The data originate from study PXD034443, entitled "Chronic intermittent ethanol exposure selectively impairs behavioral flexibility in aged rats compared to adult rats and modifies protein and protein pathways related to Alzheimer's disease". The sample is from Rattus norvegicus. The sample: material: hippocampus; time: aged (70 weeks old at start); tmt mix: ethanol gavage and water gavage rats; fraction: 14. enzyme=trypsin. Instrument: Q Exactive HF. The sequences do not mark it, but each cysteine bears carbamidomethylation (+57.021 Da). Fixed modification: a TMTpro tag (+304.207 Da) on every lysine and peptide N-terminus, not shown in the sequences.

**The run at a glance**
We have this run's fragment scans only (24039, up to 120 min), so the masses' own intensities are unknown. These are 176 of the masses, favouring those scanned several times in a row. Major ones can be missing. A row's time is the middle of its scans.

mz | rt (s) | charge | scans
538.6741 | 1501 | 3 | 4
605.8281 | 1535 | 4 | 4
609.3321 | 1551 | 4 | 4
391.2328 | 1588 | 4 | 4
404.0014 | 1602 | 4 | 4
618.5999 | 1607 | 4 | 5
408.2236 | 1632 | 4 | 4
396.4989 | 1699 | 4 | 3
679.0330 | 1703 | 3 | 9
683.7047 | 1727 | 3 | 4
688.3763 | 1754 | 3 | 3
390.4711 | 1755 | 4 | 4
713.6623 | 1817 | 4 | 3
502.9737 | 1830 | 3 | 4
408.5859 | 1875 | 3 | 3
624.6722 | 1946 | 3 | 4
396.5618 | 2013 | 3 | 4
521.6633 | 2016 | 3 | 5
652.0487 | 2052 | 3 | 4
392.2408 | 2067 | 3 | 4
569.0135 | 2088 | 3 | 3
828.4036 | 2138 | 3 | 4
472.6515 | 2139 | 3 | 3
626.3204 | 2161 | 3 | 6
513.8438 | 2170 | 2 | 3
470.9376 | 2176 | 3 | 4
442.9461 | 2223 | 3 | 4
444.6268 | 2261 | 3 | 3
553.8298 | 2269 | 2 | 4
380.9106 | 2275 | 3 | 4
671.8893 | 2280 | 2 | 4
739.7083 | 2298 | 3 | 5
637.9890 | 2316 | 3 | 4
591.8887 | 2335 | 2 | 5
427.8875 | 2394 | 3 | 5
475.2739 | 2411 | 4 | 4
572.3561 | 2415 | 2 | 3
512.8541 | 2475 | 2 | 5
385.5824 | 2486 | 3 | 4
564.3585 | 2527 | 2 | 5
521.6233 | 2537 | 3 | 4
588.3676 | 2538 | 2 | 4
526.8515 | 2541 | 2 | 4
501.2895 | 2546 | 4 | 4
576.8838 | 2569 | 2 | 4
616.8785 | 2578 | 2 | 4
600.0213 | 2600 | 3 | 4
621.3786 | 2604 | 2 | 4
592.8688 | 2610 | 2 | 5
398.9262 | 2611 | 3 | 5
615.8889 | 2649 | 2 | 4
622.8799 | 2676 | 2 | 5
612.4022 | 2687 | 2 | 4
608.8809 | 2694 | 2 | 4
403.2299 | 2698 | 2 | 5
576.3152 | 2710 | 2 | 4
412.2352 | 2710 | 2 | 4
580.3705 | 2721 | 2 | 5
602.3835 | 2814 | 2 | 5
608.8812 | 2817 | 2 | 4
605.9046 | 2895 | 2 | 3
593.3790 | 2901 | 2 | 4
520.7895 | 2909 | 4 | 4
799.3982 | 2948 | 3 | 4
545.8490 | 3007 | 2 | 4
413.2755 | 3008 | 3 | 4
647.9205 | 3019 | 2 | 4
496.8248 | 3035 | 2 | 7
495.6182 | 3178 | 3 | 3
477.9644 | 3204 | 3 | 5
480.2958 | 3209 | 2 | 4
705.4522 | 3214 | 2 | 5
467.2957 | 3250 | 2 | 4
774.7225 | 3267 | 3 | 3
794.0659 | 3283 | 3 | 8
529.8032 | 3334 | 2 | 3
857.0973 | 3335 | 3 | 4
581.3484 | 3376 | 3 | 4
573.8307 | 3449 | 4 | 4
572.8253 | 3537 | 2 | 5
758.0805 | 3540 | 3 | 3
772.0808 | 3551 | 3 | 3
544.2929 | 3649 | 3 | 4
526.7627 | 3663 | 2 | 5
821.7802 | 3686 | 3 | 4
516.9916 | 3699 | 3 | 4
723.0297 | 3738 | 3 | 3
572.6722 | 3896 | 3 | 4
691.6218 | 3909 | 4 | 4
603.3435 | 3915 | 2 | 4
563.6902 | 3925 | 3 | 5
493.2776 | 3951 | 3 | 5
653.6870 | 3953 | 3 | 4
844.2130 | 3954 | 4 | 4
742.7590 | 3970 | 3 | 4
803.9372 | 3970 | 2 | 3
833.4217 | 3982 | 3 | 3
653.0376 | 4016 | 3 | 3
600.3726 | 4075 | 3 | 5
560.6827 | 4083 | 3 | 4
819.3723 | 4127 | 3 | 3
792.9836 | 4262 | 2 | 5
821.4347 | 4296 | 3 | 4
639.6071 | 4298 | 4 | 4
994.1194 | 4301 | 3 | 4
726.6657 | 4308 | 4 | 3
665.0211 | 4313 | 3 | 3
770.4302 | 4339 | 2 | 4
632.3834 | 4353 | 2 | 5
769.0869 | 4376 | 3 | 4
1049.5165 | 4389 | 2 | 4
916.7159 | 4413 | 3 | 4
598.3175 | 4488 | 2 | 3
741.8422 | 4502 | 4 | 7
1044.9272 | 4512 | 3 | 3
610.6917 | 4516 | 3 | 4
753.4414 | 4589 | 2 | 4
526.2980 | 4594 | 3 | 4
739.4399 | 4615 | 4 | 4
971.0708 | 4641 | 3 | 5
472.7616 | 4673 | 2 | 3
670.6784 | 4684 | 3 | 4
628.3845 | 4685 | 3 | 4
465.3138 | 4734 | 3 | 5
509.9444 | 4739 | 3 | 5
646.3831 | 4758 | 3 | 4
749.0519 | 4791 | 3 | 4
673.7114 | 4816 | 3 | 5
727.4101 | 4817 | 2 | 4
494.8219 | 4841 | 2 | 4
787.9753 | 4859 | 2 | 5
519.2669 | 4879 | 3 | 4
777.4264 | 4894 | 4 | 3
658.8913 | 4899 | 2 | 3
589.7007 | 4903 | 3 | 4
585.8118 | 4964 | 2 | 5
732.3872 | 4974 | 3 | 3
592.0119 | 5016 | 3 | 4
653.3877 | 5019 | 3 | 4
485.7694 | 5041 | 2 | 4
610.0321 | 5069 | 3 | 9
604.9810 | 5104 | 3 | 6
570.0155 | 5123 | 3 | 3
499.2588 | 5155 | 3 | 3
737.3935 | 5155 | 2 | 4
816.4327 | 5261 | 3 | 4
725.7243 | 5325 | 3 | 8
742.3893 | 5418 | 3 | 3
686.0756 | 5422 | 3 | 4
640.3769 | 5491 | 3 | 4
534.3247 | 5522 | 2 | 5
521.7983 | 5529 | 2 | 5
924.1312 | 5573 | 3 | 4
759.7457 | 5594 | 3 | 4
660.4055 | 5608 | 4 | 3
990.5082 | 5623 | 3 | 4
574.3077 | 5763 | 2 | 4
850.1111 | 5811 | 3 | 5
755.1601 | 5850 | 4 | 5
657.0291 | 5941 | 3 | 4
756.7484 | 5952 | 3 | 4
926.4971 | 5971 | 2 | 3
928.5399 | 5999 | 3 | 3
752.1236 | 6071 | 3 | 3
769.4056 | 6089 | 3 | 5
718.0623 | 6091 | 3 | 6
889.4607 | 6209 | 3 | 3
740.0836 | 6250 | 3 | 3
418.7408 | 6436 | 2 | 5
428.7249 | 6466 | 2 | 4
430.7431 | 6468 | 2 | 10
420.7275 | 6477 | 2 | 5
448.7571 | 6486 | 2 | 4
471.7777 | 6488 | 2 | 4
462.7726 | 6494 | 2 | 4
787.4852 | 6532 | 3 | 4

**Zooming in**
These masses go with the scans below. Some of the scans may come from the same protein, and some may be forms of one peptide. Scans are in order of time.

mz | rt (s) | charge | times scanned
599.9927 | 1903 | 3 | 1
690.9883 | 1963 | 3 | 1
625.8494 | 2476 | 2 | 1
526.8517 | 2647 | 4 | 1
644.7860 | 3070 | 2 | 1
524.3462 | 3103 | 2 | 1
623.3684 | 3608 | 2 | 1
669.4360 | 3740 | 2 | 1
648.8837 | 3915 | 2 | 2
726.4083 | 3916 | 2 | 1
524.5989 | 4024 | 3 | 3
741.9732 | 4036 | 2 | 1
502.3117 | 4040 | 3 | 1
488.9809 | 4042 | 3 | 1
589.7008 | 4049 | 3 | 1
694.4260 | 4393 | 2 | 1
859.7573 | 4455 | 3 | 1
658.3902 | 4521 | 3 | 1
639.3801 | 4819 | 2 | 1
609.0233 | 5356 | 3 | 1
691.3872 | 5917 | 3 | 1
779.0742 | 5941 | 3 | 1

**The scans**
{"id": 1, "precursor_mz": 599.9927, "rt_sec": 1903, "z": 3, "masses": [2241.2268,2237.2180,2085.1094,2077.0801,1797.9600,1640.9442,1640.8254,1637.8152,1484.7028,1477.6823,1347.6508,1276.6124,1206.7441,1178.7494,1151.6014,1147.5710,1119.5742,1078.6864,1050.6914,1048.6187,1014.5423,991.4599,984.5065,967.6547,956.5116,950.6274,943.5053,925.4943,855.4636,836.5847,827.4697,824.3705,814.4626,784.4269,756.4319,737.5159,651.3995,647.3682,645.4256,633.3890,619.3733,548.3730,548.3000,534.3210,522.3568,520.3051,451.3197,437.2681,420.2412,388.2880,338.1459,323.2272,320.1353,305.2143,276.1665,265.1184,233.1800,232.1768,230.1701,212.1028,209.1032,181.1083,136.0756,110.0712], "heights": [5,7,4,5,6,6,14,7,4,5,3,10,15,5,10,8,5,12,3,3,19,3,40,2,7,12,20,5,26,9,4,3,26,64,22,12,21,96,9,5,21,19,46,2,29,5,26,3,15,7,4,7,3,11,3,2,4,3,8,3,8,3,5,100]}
Suggested sequence: DQVHAEYEAK (prob. 99%)
Annotated peaks:
451.3197 y1
522.3568 y2
651.3995 y3
814.4626 y4
943.5053 y5
1014.5423 y6
1151.6014 y7
420.2412 b1
548.3000 b2
647.3682 b3
784.4269 b4
855.4636 b5
984.5065 b6
1147.5710 b7
1276.6124 b8
1347.6508 b9
633.3890 y3-H2O
925.4943 y5-H2O
520.3051 a2
619.3733 a3
756.4319 a4
827.4697 a5
956.5116 a6
1119.5742 a7
1797.9600 prec
181.1083 int(HA-CO)
209.1032 int(HA)
320.1353 int(HAE-H2O)
338.1459 int(HAE)
110.0712 H immonium
136.0756 Y immonium
305.2143 whole tag

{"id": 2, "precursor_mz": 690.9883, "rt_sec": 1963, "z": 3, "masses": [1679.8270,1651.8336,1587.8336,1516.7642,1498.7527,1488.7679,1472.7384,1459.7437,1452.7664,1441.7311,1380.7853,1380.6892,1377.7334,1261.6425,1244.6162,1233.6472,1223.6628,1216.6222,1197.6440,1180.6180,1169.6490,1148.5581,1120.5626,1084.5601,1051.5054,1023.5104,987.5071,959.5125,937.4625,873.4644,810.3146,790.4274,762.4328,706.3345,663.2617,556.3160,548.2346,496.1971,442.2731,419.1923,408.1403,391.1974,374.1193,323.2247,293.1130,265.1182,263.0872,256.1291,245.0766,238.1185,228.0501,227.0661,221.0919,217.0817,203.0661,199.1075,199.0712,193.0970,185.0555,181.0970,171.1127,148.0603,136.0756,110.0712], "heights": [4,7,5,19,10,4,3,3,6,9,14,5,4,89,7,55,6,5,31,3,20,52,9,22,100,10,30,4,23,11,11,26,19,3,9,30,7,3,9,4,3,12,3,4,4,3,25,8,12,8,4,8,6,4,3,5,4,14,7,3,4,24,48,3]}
Suggested sequence: unassigned

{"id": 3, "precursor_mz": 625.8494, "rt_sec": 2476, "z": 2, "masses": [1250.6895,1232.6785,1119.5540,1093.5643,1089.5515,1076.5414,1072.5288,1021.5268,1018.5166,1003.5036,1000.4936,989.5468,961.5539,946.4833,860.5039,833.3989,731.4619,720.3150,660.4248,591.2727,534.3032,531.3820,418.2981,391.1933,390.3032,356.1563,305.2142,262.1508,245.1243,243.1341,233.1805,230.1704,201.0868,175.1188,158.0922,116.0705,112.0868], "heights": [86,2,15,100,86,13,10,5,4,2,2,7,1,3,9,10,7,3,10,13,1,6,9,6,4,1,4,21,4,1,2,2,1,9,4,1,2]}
Suggested sequence: IIEAEESR (prob. 99%)
Annotated peaks:
175.1188 y1
262.1508 y2
391.1933 y3
591.2727 y5
720.3150 y6
833.3989 y7
418.2981 b1
531.3820 b2
660.4248 b3
731.4619 b4
860.5039 b5
989.5468 b6
158.0922 y1-NH3
245.1243 y2-NH3
390.3032 a1
961.5539 a6
1250.6895 prec
112.0868 R-NH3 immonium
305.2142 whole tag

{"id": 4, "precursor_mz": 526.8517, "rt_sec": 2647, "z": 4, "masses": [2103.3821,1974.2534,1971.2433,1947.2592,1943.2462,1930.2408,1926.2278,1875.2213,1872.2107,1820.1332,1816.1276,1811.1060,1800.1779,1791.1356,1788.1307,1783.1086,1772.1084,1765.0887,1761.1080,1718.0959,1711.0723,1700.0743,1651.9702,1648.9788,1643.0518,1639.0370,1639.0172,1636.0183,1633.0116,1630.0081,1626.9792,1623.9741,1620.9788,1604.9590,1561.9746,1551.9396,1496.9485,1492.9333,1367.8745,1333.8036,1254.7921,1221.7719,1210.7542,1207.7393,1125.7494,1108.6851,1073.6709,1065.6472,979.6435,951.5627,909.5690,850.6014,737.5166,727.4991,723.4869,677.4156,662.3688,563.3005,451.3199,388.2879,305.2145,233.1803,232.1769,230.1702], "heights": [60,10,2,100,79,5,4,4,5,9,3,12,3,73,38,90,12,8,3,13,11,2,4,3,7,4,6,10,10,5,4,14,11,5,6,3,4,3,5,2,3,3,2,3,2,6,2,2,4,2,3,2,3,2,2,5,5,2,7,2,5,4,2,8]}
Suggested sequence: KLEEIKK (prob. 30%); KIEELKK (prob. 30%); KLEEKLK (prob. 20%); LKEELKK (prob. 5%)
Annotated peaks, assuming the first:
451.3199 y1
1125.7494 y4
1254.7921 y5
1367.8745 y6
737.5166 b1
850.6014 b2
979.6435 b3
1108.6851 b4
1221.7719 b5
305.2145 whole tag

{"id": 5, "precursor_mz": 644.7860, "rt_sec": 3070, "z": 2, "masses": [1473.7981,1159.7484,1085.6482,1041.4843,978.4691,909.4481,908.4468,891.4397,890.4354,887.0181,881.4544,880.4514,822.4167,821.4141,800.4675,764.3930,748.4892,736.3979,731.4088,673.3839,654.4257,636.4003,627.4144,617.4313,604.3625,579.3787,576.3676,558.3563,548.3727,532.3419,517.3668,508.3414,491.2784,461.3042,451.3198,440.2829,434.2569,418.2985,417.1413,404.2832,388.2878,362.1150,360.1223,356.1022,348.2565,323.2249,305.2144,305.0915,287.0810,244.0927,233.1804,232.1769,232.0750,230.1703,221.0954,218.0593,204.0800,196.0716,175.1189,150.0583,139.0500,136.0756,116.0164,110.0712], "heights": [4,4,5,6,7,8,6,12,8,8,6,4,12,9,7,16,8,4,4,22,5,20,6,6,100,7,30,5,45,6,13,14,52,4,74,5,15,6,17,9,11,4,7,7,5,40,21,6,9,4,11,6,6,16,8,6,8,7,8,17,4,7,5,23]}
Suggested sequence: EGICGSCAM (prob. 99%)
Annotated peaks:
150.0583 y1
221.0954 y2
434.2569 b1
491.2784 b2
604.3625 b3
764.3930 b4
821.4141 b5
908.4468 b6
890.4354 b6-H2O
576.3676 a3
736.3979 a4
880.4514 a6
287.0810 int(CGS-H2O)
305.0915 int(CGS)
305.2144 whole tag

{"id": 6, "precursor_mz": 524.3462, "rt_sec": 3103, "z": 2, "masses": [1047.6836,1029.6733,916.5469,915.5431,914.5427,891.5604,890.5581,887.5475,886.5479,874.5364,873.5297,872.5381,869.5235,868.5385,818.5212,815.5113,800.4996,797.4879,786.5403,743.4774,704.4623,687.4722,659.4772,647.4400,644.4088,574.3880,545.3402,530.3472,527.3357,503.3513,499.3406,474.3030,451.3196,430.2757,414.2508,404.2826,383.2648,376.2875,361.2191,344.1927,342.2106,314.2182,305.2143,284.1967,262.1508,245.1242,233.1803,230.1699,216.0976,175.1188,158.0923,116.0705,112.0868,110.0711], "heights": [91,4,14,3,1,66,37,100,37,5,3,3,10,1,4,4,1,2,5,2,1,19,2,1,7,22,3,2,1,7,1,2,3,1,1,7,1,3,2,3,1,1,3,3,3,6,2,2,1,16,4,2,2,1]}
Suggested sequence: VVAIVSR (prob. 99%)
Annotated peaks:
175.1188 y1
262.1508 y2
361.2191 y3
474.3030 y4
545.3402 y5
644.4088 y6
404.2826 b1
503.3513 b2
574.3880 b3
687.4722 b4
786.5403 b5
158.0923 y1-NH3
245.1242 y2-NH3
344.1927 y3-NH3
376.2875 a1
659.4772 a4
1047.6836 prec
284.1967 int(VAI)
383.2648 int(VAIV)
112.0868 R-NH3 immonium
305.2143 whole tag

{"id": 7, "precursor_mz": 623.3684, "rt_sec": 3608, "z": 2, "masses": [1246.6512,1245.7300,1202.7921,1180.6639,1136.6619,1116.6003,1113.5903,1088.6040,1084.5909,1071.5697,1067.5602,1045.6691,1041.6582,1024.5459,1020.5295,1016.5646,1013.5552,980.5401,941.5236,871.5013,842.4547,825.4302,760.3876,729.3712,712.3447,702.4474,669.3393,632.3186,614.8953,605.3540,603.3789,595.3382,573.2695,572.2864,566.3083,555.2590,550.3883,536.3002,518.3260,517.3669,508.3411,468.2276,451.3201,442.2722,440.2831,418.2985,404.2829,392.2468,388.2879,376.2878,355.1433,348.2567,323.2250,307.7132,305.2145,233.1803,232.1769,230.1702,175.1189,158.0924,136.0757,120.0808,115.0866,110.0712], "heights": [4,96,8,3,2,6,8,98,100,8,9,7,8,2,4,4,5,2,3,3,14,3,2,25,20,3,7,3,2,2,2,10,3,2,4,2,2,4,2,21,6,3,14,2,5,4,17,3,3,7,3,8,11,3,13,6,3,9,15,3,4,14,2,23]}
Suggested sequence: VLPPCLSR (prob. 85%)
Annotated peaks:
175.1189 y1
632.3186 y5
729.3712 y6
842.4547 y7
404.2829 b1
517.3669 b2
871.5013 b5
158.0924 y1-NH3
712.3447 y6-NH3
825.4302 y7-NH3
376.2878 a1
1245.7300 prec
305.2145 whole tag

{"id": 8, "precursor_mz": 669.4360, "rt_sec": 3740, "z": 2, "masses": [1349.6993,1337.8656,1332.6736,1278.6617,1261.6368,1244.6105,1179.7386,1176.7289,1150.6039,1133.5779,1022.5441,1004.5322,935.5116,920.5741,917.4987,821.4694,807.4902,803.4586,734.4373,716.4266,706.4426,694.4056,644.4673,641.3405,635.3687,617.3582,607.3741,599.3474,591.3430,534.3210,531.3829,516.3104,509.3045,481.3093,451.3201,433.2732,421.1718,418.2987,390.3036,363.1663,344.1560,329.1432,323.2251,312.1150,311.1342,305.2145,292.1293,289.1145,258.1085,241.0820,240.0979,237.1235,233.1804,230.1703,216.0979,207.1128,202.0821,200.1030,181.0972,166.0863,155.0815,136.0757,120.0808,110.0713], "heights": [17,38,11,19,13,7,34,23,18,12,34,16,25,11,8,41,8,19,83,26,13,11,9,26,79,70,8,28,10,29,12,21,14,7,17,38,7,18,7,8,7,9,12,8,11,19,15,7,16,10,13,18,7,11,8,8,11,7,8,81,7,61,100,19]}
Suggested sequence: unassigned

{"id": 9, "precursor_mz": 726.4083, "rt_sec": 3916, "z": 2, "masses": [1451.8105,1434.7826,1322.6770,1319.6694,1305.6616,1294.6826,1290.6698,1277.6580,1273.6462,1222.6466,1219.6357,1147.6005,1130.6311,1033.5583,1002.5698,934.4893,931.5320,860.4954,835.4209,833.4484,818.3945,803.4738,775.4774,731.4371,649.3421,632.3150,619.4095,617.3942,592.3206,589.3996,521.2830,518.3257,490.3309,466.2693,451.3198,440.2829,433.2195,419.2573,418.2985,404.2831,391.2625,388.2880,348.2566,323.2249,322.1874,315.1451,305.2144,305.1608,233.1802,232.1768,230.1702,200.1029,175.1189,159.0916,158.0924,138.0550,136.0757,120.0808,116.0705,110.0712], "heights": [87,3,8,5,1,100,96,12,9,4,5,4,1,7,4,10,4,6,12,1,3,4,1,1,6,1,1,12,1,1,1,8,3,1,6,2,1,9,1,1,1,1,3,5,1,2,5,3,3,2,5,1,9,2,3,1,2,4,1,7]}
Suggested sequence: NVVWGAAQFR (prob. 99%)
Annotated peaks:
175.1189 y1
322.1874 y2
521.2830 y4
592.3206 y5
649.3421 y6
835.4209 y7
934.4893 y8
1033.5583 y9
419.2573 b1
518.3257 b2
617.3942 b3
803.4738 b4
860.4954 b5
931.5320 b6
1002.5698 b7
1130.6311 b8
158.0924 y1-NH3
305.1608 y2-NH3
433.2195 y3-NH3
632.3150 y6-NH3
818.3945 y7-NH3
391.2625 a1
490.3309 a2
589.3996 a3
775.4774 a4
1451.8105 prec
200.1029 int(GAA)
315.1451 int(WGA)
120.0808 F immonium
159.0916 W immonium
305.2144 whole tag

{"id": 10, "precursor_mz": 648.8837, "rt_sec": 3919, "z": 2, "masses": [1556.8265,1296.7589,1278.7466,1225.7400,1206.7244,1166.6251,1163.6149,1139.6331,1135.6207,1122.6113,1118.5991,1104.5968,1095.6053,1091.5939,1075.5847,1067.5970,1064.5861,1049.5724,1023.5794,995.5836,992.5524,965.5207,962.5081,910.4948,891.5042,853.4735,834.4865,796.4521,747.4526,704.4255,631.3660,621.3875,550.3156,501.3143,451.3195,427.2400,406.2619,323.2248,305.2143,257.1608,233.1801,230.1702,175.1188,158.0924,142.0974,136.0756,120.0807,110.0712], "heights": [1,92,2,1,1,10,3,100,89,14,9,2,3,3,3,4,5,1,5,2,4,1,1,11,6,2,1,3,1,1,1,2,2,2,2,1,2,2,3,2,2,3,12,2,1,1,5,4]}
Suggested sequence: TGSVFGGLVR (prob. 90%)
Annotated peaks:
175.1188 y1
501.3143 y5
747.4526 y7
834.4865 y8
891.5042 y9
406.2619 b1
550.3156 b3
796.4521 b5
853.4735 b6
910.4948 b7
1023.5794 b8
158.0924 y1-NH3
257.1608 y2-NH3
995.5836 a8
1296.7589 prec
120.0807 F immonium
305.2143 whole tag

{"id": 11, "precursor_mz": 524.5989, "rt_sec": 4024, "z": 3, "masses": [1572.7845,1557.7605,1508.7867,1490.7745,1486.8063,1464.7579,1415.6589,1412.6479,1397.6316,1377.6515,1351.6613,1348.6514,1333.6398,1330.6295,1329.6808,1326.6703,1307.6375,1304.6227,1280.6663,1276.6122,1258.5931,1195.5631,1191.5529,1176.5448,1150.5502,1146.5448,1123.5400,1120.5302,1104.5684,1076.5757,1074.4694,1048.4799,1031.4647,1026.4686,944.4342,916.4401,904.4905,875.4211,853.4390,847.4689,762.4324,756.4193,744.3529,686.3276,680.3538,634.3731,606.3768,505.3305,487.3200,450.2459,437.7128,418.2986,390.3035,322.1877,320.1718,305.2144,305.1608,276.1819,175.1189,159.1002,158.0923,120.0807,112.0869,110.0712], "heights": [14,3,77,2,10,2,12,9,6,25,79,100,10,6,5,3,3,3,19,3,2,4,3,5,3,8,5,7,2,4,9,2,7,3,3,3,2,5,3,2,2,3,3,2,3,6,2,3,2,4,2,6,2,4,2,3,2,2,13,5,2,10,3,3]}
Suggested sequence: unidentified

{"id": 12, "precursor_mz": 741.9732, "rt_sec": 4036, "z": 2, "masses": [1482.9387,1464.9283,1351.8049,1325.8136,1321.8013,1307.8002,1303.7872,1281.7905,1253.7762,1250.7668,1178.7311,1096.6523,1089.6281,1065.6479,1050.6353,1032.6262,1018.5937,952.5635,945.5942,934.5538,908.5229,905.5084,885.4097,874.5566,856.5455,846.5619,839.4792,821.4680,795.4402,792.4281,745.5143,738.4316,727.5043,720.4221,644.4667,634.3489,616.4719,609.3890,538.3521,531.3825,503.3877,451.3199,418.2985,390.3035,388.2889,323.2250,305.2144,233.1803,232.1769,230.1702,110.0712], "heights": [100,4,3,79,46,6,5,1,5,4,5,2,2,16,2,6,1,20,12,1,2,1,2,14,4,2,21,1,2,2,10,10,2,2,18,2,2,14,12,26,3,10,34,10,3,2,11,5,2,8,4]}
Suggested sequence: LILTEASK (prob. 99%)
Annotated peaks:
451.3199 y1
538.3521 y2
609.3890 y3
738.4316 y4
839.4792 y5
952.5635 y6
1065.6479 y7
418.2985 b1
531.3825 b2
644.4667 b3
745.5143 b4
874.5566 b5
945.5942 b6
1032.6262 b7
720.4221 y4-H2O
821.4680 y5-H2O
934.5538 y6-H2O
727.5043 b4-H2O
856.5455 b5-H2O
390.3035 a1
503.3877 a2
616.4719 a3
846.5619 a5
1482.9387 prec
305.2144 whole tag

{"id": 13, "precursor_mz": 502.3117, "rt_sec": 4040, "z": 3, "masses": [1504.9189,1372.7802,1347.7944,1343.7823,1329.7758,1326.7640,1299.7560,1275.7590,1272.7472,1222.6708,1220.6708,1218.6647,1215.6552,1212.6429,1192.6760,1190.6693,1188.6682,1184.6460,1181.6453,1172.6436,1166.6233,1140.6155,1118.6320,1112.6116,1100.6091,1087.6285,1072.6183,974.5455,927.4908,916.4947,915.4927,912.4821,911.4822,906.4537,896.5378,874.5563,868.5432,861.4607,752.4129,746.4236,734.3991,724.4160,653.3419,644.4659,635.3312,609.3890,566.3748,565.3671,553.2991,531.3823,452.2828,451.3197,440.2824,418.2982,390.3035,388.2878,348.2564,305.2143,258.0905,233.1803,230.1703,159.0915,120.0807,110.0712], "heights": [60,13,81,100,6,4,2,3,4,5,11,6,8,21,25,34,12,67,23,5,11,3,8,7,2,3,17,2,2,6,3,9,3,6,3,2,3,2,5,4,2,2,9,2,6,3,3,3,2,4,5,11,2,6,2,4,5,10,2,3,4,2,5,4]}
Suggested sequence: LILTEASK + a sodium ion in place of a proton (+21.982 Da) (site open) (prob. 40%)
Annotated peaks:
451.3197 y1
609.3890 y3
861.4607 y5
974.5455 y6
1087.6285 y7
418.2982 b1
531.3823 b2
644.4659 b3
896.5378 b5
390.3035 a1
868.5432 a5
1504.9189 prec
305.2143 whole tag

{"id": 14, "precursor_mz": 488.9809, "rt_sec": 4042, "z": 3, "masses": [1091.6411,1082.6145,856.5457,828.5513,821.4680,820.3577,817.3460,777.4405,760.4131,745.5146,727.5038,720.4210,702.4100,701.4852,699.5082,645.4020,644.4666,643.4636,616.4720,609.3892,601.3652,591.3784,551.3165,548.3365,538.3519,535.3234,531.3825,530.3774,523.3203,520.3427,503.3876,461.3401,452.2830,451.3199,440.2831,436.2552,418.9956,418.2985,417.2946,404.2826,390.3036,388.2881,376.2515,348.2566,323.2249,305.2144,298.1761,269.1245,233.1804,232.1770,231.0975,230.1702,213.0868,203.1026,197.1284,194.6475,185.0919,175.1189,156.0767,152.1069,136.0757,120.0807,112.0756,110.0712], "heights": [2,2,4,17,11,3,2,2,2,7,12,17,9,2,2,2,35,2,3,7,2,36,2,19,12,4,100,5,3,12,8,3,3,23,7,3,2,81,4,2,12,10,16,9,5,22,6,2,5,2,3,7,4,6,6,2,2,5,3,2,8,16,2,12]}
Suggested sequence: not identified

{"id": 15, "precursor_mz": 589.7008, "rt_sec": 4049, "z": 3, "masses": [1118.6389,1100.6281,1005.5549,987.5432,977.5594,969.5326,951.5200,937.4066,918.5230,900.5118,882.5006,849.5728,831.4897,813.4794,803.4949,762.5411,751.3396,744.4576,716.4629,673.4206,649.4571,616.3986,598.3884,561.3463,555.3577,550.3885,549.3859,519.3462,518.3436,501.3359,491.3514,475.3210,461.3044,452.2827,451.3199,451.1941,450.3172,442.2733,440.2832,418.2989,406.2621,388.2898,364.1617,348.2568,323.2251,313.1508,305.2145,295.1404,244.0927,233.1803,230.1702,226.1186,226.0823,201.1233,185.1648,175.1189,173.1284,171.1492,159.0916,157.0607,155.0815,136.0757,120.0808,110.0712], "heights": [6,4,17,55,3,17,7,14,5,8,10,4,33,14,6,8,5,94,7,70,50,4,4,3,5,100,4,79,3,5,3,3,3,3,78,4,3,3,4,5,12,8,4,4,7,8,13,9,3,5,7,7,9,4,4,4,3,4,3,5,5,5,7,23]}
Suggested sequence: TLPGASSSLVVK (prob. 99%)
Annotated peaks:
451.3199 y1
550.3885 y2
649.4571 y3
762.5411 y4
849.5728 y5
406.2621 b1
519.3462 b2
616.3986 b3
673.4206 b4
744.4576 b5
831.4897 b6
918.5230 b7
1005.5549 b8
1118.6389 b9
501.3359 b2-H2O
598.3884 b3-H2O
813.4794 b6-H2O
900.5118 b7-H2O
987.5432 b8-H2O
1100.6281 b9-H2O
491.3514 a2
716.4629 a5
803.4949 a6
977.5594 a8
155.0815 int(PG)
173.1284 int(SL-CO)
201.1233 int(SL)
226.1186 int(PGA)
313.1508 int(PGAS)
305.2145 whole tag

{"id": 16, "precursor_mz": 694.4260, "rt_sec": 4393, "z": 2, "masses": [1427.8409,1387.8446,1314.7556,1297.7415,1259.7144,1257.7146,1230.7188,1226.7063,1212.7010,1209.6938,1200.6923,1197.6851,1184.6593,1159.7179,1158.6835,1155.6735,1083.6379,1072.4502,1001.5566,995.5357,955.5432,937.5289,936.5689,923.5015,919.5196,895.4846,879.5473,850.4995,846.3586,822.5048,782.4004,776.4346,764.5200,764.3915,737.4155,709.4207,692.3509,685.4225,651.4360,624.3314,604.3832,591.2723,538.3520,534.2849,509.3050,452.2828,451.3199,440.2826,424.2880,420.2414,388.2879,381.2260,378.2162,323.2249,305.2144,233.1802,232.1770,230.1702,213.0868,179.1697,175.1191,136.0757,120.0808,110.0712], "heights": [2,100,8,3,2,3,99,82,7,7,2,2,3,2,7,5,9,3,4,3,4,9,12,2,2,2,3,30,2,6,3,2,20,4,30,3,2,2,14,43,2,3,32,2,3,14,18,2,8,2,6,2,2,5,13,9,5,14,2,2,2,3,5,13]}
Suggested sequence: FGDLISK (prob. 99%)
Annotated peaks:
451.3199 y1
538.3520 y2
651.4360 y3
764.5200 y4
879.5473 y5
936.5689 y6
452.2828 b1
509.3050 b2
624.3314 b3
737.4155 b4
850.4995 b5
937.5289 b6
919.5196 b6-H2O
424.2880 a1
709.4207 a4
822.5048 a5
685.4225 prec-H2O++
1387.8446 prec
120.0808 F immonium
305.2144 whole tag

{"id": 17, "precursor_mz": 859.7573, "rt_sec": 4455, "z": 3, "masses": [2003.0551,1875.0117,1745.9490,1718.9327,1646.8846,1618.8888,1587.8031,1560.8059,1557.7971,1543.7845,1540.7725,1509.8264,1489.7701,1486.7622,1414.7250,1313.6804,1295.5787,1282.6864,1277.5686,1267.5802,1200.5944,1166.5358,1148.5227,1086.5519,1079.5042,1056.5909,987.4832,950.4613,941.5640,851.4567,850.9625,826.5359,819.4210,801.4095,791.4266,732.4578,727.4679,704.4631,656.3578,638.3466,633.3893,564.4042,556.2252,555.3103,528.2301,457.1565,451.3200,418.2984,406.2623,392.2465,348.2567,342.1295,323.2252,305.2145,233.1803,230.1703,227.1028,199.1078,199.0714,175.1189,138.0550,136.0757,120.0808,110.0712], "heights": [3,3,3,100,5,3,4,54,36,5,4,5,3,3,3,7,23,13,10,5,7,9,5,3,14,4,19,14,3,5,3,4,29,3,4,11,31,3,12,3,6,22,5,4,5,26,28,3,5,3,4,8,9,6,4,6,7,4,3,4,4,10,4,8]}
Suggested sequence: SYTYMESEPEDDVYLK (prob. 99%)
Annotated peaks:
451.3200 y1
564.4042 y2
727.4679 y3
826.5359 y4
941.5640 y5
1056.5909 y6
1282.6864 y8
392.2465 b1
555.3103 b2
656.3578 b3
819.4210 b4
950.4613 b5
1079.5042 b6
1166.5358 b7
1295.5787 b8
638.3466 b3-H2O
801.4095 b4-H2O
1148.5227 b7-H2O
1277.5686 b8-H2O
791.4266 a4
1267.5802 a8
342.1295 int(PED)
457.1565 int(PEDD)
556.2252 int(PEDDV)
136.0757 Y immonium
305.2145 whole tag

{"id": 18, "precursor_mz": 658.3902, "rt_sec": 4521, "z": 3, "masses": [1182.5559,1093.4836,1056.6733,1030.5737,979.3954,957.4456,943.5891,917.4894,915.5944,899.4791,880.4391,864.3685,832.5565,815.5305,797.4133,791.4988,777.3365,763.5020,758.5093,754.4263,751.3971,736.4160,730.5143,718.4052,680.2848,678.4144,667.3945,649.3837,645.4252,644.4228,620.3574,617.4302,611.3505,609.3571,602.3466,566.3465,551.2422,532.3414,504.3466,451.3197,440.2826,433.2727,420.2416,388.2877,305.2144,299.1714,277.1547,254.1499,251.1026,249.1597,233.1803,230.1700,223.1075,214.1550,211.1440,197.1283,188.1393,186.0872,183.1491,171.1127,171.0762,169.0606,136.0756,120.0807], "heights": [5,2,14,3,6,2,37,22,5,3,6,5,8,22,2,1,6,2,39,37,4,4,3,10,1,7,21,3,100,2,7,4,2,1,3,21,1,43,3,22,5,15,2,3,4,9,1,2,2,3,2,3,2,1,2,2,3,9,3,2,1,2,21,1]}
Suggested sequence: QVLIGQLYSTDK (prob. 99%)
Annotated peaks:
451.3197 y1
566.3465 y2
667.3945 y3
754.4263 y4
917.4894 y5
1030.5737 y6
433.2727 b1
532.3414 b2
645.4252 b3
758.5093 b4
815.5305 b5
943.5891 b6
1056.6733 b7
649.3837 y3-H2O
736.4160 y4-H2O
899.4791 y5-H2O
504.3466 a2
617.4302 a3
730.5143 a4
915.5944 a6
171.1127 int(IG)
186.0872 int(GQ)
223.1075 int(YS-CO)
249.1597 int(LY-CO)
251.1026 int(YS)
277.1547 int(LY)
299.1714 int(IGQ)
136.0756 Y immonium
305.2144 whole tag

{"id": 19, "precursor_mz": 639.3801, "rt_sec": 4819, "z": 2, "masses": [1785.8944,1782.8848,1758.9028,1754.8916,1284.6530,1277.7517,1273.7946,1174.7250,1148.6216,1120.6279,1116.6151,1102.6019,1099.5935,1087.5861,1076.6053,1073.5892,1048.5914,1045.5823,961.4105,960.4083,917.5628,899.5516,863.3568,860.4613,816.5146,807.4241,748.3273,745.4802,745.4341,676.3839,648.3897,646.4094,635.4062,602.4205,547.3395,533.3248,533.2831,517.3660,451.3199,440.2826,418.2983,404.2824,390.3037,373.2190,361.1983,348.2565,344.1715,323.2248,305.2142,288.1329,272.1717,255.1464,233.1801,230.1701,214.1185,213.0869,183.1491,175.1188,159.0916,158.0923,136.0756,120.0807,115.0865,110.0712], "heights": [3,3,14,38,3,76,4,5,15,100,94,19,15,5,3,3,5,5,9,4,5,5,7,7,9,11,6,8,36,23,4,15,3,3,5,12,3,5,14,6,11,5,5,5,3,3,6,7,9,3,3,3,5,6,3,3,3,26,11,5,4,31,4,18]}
Suggested sequence: LDLVATWR (prob. 99%)
Annotated peaks:
175.1188 y1
361.1983 y2
533.2831 y4
745.4341 y6
373.2190 y6++
860.4613 y7
418.2983 b1
533.3248 b2
646.4094 b3
745.4802 b4
816.5146 b5
917.5628 b6
158.0923 y1-NH3
344.1715 y2-NH3
899.5516 b6-H2O
390.3037 a1
1277.7517 prec
159.0916 W immonium
305.2142 whole tag

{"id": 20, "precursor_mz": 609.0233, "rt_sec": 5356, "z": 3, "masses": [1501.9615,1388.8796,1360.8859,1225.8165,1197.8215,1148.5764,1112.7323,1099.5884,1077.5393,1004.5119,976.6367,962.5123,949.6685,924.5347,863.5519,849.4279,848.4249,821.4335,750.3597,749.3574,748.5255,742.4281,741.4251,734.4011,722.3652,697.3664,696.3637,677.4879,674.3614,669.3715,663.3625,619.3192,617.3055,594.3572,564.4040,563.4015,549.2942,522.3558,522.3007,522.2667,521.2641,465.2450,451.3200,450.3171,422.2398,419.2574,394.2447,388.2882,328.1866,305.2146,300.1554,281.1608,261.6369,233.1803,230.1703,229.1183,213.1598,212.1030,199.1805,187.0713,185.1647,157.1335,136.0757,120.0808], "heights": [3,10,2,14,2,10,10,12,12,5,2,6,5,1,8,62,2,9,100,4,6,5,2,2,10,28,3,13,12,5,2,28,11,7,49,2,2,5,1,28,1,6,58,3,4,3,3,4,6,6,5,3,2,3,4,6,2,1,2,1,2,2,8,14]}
Suggested sequence: CGPMVLDALIK (prob. 99%)
Annotated peaks:
451.3200 y1
564.4040 y2
677.4879 y3
748.5255 y4
863.5519 y5
976.6367 y6
465.2450 b1
522.2667 b2
619.3192 b3
750.3597 b4
849.4279 b5
962.5123 b6
1077.5393 b7
1148.5764 b8
722.3652 a4
821.4335 a5
185.1647 int(VL-CO)
187.0713 int(DA)
213.1598 int(VL)
229.1183 int(LD)
300.1554 int(LDA)
328.1866 int(VLD)
305.2146 whole tag

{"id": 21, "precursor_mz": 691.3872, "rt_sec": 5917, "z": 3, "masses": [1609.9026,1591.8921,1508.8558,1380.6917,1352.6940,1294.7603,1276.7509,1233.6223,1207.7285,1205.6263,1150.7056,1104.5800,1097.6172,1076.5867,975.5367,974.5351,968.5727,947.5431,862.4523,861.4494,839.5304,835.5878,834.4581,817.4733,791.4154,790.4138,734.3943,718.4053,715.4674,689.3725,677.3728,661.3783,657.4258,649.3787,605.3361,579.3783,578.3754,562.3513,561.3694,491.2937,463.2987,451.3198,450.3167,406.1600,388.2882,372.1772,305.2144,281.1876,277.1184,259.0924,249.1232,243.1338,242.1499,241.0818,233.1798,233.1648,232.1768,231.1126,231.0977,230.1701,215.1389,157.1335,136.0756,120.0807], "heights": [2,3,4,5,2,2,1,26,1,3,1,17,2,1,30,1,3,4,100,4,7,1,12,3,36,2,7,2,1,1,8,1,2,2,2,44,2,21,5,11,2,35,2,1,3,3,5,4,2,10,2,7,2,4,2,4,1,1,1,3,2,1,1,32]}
Suggested sequence: WWGGAIEEFIQK (prob. 99%)
Annotated peaks:
451.3198 y1
579.3783 y2
839.5304 y4
968.5727 y5
1097.6172 y6
491.2937 b1
677.3728 b2
734.3943 b3
791.4154 b4
862.4523 b5
975.5367 b6
1104.5800 b7
1233.6223 b8
1380.6917 b9
561.3694 y2-H2O
562.3513 y2-NH3
463.2987 a1
649.3787 a2
834.4581 a5
947.5431 a6
1076.5867 a7
1205.6263 a8
1352.6940 a9
215.1389 int(IE-CO)
231.0977 int(EE-CO)
241.0818 int(EE-H2O)
242.1499 int(IQ)
243.1338 int(IE)
249.1232 int(EF-CO)
259.0924 int(EE)
277.1184 int(EF)
372.1772 int(IEE)
406.1600 int(EEF)
120.0807 F immonium
305.2144 whole tag

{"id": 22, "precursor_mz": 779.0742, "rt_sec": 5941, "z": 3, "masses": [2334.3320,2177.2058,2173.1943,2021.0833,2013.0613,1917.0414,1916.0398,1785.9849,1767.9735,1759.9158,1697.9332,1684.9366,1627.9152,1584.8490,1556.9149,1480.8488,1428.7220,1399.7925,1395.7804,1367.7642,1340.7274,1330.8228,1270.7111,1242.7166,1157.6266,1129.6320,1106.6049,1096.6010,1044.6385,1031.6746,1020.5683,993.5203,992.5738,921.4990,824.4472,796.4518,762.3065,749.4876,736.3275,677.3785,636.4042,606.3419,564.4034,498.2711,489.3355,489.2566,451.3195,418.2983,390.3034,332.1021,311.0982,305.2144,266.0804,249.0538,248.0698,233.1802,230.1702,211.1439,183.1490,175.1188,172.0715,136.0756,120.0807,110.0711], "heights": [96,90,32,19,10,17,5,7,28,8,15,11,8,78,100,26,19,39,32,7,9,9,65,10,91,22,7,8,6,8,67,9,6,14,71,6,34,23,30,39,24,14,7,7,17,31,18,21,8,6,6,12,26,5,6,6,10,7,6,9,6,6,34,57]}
Suggested sequence: ETAAFPVHLPLFGTLGNCS (prob. 99%)
Annotated peaks:
266.0804 y2
606.3419 b3
677.3785 b4
824.4472 b5
921.4990 b6
1020.5683 b7
1157.6266 b8
1270.7111 b9
1367.7642 b10
1480.8488 b11
1627.9152 b12
1684.9366 b13
1785.9849 b14
248.0698 y2-H2O
1767.9735 b14-H2O
796.4518 a5
992.5738 a7
1129.6320 a8
1242.7166 a9
332.1021 int(GNC)
110.0711 H immonium
120.0807 F immonium
305.2144 whole tag

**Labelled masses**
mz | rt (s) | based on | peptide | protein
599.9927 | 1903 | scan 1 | DQVHAEYEAK | Snx30
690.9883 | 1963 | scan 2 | not assigned | -
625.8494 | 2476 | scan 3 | IIEAEESR | Dnajc11
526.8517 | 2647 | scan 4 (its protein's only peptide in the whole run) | KLEEIKK (only a guess) | Ankhd1, if the peptide is right (rests on one peptide)
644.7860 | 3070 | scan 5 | EGICGSCAM | Sdhb
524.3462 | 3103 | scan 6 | VVAIVSR | Rims1
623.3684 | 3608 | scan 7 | VLPPCLSR | Rims1
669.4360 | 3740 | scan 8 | not assigned | -
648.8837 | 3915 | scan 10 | TGSVFGGLVR | Slc4a3
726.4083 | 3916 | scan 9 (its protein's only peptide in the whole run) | NVVWGAAQFR | Dennd4b (rests on one peptide)
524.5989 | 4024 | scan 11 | not assigned | -
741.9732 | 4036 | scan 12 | LILTEASK | Dnajc11
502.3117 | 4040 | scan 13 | LILTEASK and a sodium ion in place of a proton (+21.982 Da), position not fixed by the fragments (only a guess) | Dnajc11, if the peptide is right
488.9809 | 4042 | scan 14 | not assigned | -
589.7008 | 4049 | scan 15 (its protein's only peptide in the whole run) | TLPGASSSLVVK | Celf3 (rests on one peptide)
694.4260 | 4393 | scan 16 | FGDLISK | Slc4a3
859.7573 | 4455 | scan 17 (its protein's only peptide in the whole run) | SYTYMESEPEDDVYLK | Mrpl1 (rests on one peptide)
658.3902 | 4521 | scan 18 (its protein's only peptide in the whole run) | QVLIGQLYSTDK | Lyrm4 (rests on one peptide)
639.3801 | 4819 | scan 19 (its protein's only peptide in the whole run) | LDLVATWR | Kcnq3 (rests on one peptide)
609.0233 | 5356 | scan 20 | CGPMVLDALIK | Sdhb
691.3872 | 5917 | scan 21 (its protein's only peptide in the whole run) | WWGGAIEEFIQK | Pld1 (rests on one peptide)
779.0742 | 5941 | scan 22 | ETAAFPVHLPLFGTLGNCS | Cnnm3

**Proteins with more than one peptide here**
- Scans 3 and 12: 2 peptides of DnaJ homolog subfamily C member 11 (Dnajc11, A6IUF7). These scans cover residues 452-459 and 501-508 of its 559 residues. Scan 13 may belong here too.
- Scans 5 and 20: 2 peptides of Succinate dehydrogenase [ubiquinone] iron-sulfur subunit, mitochondrial (Sdhb, P21913). These scans cover residues 70-80 and 97-105 of its 282 residues.
- Scans 6 and 7: 2 peptides of Regulating synaptic membrane exocytosis protein 1 (Rims1, Q9JIR4). These scans cover residues 1108-1115 and 1361-1367 of its 1615 residues.
- Scans 10 and 16: 2 peptides of Anion exchange protein 3 (Slc4a3, P23348). These scans cover residues 47-53 and 677-686 of its 1227 residues.